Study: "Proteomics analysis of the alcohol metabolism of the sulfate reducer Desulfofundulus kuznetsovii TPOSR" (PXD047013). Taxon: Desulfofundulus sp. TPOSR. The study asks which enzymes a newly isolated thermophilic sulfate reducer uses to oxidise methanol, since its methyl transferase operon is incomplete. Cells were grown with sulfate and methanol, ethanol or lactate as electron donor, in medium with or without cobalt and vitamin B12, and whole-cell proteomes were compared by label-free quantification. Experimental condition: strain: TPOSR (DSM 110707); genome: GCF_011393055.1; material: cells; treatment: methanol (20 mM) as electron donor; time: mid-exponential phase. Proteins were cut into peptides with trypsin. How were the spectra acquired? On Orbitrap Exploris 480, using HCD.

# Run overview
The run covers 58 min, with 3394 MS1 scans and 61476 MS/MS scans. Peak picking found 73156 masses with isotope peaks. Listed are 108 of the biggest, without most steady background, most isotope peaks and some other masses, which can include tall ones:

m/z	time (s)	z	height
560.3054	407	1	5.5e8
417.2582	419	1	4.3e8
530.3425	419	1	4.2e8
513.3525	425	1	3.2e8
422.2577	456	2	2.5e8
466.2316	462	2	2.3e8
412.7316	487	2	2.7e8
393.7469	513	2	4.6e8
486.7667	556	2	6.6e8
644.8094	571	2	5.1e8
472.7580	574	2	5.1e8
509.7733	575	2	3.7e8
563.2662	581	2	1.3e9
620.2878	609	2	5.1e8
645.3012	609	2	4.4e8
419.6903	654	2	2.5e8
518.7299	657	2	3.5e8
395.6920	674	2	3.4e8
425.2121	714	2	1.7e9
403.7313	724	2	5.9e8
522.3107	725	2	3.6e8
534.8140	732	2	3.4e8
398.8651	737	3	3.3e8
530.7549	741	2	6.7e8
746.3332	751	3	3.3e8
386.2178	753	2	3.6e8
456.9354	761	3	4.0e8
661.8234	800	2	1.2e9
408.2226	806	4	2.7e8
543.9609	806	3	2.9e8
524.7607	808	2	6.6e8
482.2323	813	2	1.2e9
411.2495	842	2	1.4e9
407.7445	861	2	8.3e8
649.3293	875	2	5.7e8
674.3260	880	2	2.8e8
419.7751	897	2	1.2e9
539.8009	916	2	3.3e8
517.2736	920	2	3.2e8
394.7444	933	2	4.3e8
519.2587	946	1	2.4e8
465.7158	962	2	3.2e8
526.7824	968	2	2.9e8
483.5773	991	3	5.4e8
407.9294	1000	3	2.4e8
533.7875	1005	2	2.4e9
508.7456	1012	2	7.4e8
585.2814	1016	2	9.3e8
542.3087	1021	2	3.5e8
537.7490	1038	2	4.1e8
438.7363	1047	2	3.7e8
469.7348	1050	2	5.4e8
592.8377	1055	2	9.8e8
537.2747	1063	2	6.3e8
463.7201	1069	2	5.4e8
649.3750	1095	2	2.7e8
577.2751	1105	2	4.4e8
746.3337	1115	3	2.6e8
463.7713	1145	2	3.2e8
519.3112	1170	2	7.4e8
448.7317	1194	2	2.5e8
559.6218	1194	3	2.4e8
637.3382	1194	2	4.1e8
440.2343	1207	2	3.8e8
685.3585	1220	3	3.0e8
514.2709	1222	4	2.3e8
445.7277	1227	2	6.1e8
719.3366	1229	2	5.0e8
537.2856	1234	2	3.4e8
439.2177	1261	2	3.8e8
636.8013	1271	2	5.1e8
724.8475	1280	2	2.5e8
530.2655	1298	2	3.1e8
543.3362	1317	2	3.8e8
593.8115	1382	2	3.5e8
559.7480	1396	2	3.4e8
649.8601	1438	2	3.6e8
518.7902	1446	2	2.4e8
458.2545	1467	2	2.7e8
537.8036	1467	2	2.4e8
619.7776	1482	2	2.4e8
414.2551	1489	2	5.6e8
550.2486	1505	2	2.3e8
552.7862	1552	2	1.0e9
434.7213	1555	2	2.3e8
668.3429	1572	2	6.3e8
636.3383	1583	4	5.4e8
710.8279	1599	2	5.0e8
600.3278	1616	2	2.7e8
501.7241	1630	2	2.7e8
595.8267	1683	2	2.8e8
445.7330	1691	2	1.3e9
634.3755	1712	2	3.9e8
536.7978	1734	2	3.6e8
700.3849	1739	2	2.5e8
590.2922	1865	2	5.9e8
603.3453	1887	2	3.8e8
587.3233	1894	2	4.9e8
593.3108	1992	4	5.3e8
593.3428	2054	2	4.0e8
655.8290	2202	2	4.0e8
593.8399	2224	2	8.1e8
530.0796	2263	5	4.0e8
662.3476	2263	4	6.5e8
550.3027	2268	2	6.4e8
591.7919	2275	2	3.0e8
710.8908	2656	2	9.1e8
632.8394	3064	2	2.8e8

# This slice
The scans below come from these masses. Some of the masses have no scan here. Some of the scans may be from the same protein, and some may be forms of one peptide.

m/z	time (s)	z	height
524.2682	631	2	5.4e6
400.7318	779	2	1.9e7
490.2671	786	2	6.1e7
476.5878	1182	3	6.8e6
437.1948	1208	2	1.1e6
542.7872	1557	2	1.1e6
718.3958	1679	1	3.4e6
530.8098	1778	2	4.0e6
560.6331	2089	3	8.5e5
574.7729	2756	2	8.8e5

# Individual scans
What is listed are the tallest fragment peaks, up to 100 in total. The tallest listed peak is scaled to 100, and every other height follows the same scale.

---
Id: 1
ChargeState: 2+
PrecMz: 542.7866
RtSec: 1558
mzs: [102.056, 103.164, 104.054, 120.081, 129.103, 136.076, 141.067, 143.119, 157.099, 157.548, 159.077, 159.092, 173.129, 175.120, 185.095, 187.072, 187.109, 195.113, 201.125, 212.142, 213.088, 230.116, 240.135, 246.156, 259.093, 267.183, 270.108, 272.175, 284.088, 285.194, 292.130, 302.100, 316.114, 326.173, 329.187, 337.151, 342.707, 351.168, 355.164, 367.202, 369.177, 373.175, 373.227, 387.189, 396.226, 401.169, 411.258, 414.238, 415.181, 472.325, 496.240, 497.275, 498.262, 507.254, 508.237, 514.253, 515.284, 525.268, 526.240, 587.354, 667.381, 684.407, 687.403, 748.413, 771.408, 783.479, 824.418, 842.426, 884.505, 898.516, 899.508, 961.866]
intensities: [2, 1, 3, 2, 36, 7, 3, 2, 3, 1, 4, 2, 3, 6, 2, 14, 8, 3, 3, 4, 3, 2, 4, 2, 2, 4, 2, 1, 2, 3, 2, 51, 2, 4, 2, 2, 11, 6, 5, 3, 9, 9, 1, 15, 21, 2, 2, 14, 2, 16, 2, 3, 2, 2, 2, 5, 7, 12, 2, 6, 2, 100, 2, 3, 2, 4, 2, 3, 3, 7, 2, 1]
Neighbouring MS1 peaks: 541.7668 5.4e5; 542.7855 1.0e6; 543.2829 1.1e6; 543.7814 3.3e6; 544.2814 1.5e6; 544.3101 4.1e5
Best hit: ADDVPDLIAR
Match probability: 99%
Annotated peaks:
  684.407 y6
  302.100 b3
  472.325 y4
  187.072 b2
  342.707 y6^2
  373.175 a4
  175.120 y1
  587.354 y5
  159.077 a2
  783.479 y7
  326.173 int. PDL
  213.088 int. PD
  246.156 y2
  498.262 y9-H2O^2
  185.095 int. PD-CO
  667.381 y6-NH3
  401.169 b4
  284.088 b3-H2O

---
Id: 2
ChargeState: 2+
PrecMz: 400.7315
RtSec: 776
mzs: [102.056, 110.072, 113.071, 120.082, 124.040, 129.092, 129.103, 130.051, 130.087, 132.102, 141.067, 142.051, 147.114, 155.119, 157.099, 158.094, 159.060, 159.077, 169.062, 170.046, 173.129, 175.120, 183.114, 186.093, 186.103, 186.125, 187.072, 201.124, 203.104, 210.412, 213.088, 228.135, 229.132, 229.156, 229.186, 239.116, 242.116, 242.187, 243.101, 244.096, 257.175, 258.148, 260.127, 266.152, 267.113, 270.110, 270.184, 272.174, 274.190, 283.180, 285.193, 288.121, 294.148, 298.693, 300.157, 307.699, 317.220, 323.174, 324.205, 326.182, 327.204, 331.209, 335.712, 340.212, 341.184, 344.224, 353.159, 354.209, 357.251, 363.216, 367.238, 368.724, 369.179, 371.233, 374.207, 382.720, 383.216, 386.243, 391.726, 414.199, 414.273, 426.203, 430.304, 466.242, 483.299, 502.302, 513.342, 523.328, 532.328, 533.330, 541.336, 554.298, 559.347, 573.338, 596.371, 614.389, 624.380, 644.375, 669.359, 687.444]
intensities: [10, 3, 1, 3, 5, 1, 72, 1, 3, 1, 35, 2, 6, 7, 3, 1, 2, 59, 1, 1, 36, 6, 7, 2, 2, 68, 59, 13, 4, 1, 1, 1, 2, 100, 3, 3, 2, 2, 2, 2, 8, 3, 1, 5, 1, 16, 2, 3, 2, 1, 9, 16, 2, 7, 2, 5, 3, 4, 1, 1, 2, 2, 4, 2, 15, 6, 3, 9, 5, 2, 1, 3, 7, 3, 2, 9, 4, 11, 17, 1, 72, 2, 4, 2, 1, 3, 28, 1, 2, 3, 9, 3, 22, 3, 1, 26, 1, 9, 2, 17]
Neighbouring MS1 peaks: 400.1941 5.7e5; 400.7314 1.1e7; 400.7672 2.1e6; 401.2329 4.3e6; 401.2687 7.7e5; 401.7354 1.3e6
Best hit: GETVGKPL
Match probability: 99%
Annotated peaks:
  229.156 y2
  129.103 int. VG-CO
  414.273 y4
  186.125 int. GK
  159.077 a2
  187.072 b2
  173.129 int. TV-CO
  513.342 y5
  614.389 y6
  391.726 prec-H2O^2
  288.121 b3
  270.110 b3-H2O
  201.124 int. TV
  386.243 int. TVGK
  102.056 imm(E)
  285.193 int. VGK
  257.175 y5^2
  298.693 y6-H2O^2
  369.179 b4-H2O
  183.114 int. TV-H2O
  357.251 y3
  307.699 y6^2
  157.099 int. VG
  258.148 int. TVG
  554.298 b6-H2O
  426.203 b5-H2O
  363.216 y7-H2O^2
  669.359 b7
  169.062 b2-H2O
  260.127 a3
  132.102 y1
  283.180 int. GKP

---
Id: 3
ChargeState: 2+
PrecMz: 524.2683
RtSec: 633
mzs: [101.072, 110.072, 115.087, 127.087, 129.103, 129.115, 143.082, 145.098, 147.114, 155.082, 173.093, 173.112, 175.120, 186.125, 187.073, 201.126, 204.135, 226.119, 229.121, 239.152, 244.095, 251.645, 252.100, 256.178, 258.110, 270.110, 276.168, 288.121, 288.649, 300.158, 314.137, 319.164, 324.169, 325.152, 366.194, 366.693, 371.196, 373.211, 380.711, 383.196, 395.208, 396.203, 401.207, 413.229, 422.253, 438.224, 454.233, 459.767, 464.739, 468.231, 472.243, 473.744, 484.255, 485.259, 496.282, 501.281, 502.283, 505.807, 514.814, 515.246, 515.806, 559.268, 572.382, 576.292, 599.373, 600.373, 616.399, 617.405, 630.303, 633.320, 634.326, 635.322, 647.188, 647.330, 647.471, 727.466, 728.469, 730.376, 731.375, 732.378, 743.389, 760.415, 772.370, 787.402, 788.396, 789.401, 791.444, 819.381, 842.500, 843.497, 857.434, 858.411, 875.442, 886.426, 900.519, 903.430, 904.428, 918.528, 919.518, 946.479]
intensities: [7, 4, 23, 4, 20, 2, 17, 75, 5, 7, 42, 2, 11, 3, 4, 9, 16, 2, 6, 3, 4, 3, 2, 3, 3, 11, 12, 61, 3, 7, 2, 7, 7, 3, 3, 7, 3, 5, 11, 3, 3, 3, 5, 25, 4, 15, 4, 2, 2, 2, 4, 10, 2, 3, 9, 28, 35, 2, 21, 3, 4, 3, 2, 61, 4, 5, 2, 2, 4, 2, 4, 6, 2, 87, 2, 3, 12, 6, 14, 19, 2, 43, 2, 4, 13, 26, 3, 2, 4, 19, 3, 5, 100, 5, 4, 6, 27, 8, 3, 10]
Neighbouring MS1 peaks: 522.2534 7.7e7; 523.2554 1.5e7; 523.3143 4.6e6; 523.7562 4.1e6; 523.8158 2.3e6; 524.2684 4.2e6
Best hit: TADLAYHTR
Match probability: 99%
Annotated peaks:
  875.442 y7
  647.330 y5
  145.098 a2
  288.121 b3
  576.292 y4
  760.415 y6
  173.093 b2
  413.229 y3
  438.224 y7^2
  276.168 y2
  380.711 y6^2
  270.110 b3-H2O
  175.120 y1
  473.744 y8^2
  946.479 y8
  201.126 int. DL-CO
  324.169 y5^2
  155.082 b2-H2O
  300.158 int. ADL
  229.121 int. DL
  401.207 b4
  858.411 y7-NH3
  373.211 a4
  630.303 y5-NH3
  454.233 b5-H2O
  110.072 imm(H)
  472.243 b5
  187.073 int. AD
  857.434 y7-H2O
  559.268 y4-NH3
  371.196 int. ADLA
  396.203 y3-NH3
  288.649 y4^2
  383.196 b4-H2O
  772.370 b7
  743.389 y6-NH3
  464.739 y8-H2O^2
  129.115 imm(R)

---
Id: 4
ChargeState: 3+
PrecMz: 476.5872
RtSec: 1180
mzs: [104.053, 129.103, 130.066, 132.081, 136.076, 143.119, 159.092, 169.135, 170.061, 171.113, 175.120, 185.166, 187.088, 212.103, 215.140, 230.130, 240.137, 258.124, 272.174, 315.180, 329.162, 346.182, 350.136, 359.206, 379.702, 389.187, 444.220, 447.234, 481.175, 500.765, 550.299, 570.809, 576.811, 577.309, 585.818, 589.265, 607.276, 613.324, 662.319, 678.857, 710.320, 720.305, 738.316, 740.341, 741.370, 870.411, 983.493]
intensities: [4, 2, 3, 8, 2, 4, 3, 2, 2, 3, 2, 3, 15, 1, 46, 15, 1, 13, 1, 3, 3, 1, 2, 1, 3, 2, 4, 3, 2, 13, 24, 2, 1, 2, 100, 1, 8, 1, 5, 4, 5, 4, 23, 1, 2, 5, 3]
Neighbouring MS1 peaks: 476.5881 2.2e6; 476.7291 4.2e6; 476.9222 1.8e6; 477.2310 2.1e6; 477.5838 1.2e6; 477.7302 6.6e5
Best hit: AWAVIEENRSPR
Match probability: 99%
Annotated peaks:
  585.818 y10^2
  550.299 y9^2
  230.130 a2
  258.124 b2
  500.765 y8^2
  870.411 y7-NH3
  678.857 y11^2
  143.119 int. AV-CO
  444.220 y7^2
  159.092 imm(W)
  315.180 y5^2
  983.493 y8-NH3
  329.162 b3
  379.702 y6^2
  171.113 int. AV
  741.370 y6-NH3
  577.309 y10-NH3^2
  175.120 y1
  359.206 y3
  576.811 y10-H2O^2
  272.174 y2

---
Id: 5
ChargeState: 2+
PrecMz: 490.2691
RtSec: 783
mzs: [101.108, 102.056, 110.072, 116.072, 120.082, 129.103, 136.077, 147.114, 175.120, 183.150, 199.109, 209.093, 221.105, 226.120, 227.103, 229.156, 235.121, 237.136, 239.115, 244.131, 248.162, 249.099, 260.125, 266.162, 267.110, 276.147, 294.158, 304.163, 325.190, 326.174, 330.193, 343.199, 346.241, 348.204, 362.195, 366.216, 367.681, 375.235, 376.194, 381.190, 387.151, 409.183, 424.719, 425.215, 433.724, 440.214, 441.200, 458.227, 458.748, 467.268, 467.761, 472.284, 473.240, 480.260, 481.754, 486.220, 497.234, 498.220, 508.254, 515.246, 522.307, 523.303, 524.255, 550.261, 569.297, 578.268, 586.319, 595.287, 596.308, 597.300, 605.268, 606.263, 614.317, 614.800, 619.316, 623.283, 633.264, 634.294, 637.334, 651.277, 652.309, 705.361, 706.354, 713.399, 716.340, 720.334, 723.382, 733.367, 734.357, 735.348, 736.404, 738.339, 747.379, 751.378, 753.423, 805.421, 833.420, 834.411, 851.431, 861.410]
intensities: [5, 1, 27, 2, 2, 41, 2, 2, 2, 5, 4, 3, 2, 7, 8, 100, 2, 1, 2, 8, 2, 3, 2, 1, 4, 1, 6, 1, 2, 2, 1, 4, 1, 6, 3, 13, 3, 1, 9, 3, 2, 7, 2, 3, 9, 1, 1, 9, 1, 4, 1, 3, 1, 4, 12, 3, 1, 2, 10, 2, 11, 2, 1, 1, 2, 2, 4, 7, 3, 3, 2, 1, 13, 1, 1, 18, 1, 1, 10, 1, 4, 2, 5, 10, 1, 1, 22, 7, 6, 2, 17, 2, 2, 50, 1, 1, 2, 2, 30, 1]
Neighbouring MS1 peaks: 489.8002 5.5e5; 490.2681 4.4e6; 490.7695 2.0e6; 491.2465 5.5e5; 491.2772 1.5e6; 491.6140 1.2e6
Best hit: KDVDGVHPI
Match probability: 99%
Annotated peaks:
  229.156 y2
  751.378 b7
  851.431 y8
  110.072 imm(H)
  723.382 a7
  736.404 y7
  614.317 b6
  366.216 y3
  481.754 prec-NH3^2
  522.307 y5
  637.334 y6
  376.194 b7^2
  458.227 b4
  244.131 b2
  227.103 b2-NH3
  409.183 int. DGVH
  733.367 b7-H2O
  226.120 b2-H2O
  294.158 int. GVH
  734.357 b7-NH3
  348.204 y3-H2O
  101.108 a1
  586.319 a6
  343.199 b3
  596.308 b6-H2O
  367.681 b7-NH3^2
  235.121 int. HP
  833.420 y8-H2O
  326.174 b3-NH3
  387.151 int. DVDG
  325.190 b3-H2O
  424.719 b8^2
  498.220 b5-NH3
  515.246 b5
  221.105 b4-NH3^2
  497.234 b5-H2O
  441.200 b4-NH3
  440.214 b4-H2O
  237.136 int. VH

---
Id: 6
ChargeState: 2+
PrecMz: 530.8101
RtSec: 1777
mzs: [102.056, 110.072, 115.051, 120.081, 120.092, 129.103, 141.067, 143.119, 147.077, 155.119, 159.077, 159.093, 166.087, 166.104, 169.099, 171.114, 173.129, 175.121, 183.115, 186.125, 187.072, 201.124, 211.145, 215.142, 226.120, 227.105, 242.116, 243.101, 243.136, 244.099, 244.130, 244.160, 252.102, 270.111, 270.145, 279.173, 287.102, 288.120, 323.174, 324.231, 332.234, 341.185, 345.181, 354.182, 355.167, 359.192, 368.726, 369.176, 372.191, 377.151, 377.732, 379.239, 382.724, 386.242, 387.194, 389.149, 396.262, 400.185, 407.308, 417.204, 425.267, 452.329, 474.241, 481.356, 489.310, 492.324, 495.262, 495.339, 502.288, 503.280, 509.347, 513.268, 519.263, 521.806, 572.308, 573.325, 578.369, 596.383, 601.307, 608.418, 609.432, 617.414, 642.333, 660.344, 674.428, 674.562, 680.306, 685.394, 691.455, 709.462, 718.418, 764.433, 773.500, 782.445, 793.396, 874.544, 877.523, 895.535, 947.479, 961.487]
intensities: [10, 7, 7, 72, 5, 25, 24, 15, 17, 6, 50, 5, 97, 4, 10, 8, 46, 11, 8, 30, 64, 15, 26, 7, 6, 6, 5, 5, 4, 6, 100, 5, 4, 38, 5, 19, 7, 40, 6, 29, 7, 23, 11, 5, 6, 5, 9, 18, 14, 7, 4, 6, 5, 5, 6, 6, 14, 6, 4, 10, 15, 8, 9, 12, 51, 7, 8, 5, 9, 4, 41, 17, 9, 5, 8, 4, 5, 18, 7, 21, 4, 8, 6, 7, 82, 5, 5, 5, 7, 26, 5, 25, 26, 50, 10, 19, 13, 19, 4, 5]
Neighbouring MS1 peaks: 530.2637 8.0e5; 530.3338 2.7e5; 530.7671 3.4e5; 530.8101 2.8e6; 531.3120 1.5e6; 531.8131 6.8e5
Against scan 2, this peptide measures about 260.16 Da heavier. Shared peaks include scan 2's b2 and b3. Shifted by that mass: that scan's y2 to 489.310 (y4 here), y3 to 617.414 (y5 here), y4 to 674.428 (y6 here), y5 to 773.500 (y7 here), y6 to 874.544 (y8 here).
Best hit: GETVGKPLIF
Match probability: 99%
Annotated peaks:
  166.087 y1
  674.428 y6
  120.081 imm(F)
  187.072 b2
  489.310 y4
  159.077 a2
  782.445 b8
  173.129 int. TV-CO
  288.120 b3
  270.111 b3-H2O
  186.125 int. GK
  324.231 int. PLI
  773.500 y7
  211.145 int. PL
  764.433 b8-H2O
  895.535 b9
  279.173 y2
  874.544 y8
  369.176 b4-H2O
  201.124 int. TV
  396.262 int. GKPL
  877.523 b9-H2O
  102.056 imm(E)
  617.414 y5
  452.329 int. KPLI
  572.308 b6
  183.115 int. TV-H2O
  387.194 b4
  521.806 prec-H2O^2
  382.724 b8-H2O^2
  386.242 int. TVGK
  359.192 a4

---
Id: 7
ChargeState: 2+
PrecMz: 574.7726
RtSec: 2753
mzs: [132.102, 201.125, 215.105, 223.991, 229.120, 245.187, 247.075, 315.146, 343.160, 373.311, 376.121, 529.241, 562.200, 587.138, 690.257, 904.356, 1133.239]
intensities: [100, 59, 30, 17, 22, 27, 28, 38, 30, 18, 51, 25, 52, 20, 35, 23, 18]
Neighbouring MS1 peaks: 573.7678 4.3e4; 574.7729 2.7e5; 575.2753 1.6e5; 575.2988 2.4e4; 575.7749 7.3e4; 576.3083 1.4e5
Best hit: MDEWQVDIL
Match probability: 99%
Annotated peaks:
  132.102 y1
  201.125 int. DI-CO
  562.200 b4
  376.121 b3
  315.146 int. WQ
  690.257 b5
  343.160 int. QVD
  215.105 int. VD
  247.075 b2
  245.187 y2
  529.241 int. WQVD
  904.356 b7
  229.120 int. DI

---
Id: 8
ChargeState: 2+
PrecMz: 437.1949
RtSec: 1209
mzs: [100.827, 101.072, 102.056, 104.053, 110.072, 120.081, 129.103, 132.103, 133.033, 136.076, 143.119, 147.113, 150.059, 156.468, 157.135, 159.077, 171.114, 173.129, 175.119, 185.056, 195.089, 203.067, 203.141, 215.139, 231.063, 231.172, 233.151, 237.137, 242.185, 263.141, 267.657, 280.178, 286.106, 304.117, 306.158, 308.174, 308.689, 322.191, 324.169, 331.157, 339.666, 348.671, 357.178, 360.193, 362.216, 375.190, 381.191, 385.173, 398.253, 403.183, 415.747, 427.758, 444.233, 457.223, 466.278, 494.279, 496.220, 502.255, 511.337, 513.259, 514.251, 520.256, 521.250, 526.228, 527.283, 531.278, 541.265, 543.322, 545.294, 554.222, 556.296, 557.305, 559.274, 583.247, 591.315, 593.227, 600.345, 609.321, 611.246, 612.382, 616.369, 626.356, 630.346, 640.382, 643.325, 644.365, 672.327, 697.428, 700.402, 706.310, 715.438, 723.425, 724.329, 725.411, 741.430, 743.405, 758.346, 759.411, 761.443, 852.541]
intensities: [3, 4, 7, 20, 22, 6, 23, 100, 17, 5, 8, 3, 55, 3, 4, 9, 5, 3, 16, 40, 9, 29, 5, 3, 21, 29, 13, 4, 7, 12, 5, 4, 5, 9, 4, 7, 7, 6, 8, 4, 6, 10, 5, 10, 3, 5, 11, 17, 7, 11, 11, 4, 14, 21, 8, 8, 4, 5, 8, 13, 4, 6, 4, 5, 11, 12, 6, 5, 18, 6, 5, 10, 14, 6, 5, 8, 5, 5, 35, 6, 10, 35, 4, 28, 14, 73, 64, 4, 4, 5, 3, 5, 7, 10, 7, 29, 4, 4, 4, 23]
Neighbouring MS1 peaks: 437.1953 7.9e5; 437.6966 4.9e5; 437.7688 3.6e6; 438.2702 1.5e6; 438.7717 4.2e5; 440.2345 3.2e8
Best hit: DDSVHGIM
Match probability: 99%
Annotated peaks:
  150.059 y1
  611.246 b6
  203.067 a2
  110.072 imm(H)
  457.223 y4
  231.063 b2
  104.053 imm(M)
  643.325 y6
  263.141 y2
  381.191 int. SVHG
  324.169 int. SVH
  593.227 b6-H2O
  308.174 int. HGI
  724.329 b7
  554.222 b5
  583.247 a6
  556.296 y5
  706.310 b7-H2O
  526.228 a5
  758.346 y7
  306.158 int. SVH-H2O

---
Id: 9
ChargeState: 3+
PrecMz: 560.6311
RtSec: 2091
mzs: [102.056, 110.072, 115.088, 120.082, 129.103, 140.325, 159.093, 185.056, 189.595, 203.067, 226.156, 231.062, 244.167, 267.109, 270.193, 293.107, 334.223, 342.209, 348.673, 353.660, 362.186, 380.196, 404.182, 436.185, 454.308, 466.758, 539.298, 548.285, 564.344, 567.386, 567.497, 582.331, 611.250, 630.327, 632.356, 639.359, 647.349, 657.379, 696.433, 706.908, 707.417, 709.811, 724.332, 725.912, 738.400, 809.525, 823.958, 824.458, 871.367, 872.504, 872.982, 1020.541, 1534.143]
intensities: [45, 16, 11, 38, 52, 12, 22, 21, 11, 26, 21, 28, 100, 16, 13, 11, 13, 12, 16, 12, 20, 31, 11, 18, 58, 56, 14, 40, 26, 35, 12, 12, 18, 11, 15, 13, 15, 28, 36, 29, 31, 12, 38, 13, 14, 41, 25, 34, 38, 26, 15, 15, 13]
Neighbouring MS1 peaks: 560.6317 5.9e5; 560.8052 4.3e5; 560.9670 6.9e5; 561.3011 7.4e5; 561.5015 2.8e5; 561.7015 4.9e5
Relative to scan 8, the neutral mass is about 806.50 Da heavier. The peaks in common include scan 8's b2, b6 and b7.
Best hit: DDSVHGIM[Oxidation]IELPLPK
Match probability: 99%
Annotated peaks:
  244.167 y2
  454.308 y4
  129.103 y1-H2O
  102.056 imm(E)
  809.525 y7
  871.367 b8
  724.332 b7
  696.433 y6
  567.386 y5
  231.062 b2
  203.067 a2
  226.156 y2-H2O
  611.250 b6
  436.185 b8^2
  110.072 imm(H)
  632.356 y11^2
  539.298 prec-CH4SO^3
  353.660 b7-H2O^2

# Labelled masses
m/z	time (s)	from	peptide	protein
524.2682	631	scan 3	TADLAYHTR	folD
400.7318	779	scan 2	GETVGKPL	folD
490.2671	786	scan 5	KDVDGVHPI	folD
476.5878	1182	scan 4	AWAVIEENRSPR	Aspartate aminotransferase (A0A1M6LFM0)
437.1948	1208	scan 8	DDSVHGIM	folD
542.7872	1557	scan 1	ADDVPDLIAR	argB
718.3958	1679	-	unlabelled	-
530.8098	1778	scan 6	GETVGKPLIF	folD
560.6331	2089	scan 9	DDSVHGIM[Oxidation]IELPLPK	folD
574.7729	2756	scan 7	MDEWQVDIL	Aspartate aminotransferase (A0A1M6LFM0)

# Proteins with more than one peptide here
- Scans 2, 3, 5, 6, 8 and 9: 6 peptides of Bifunctional protein FolD (folD, A0A1M6I5N1, Desulfofundulus thermosubterraneus). These scans cover residues 88-102, 117-125, 167-176 and 192-200 of its 283 residues.
- Scans 4 and 7: 2 peptides of Aspartate aminotransferase (SAMN02745219_03141, A0A1M6LFM0, Desulfofundulus thermosubterraneus). These scans cover residues 177-185 and 208-219 of its 383 residues.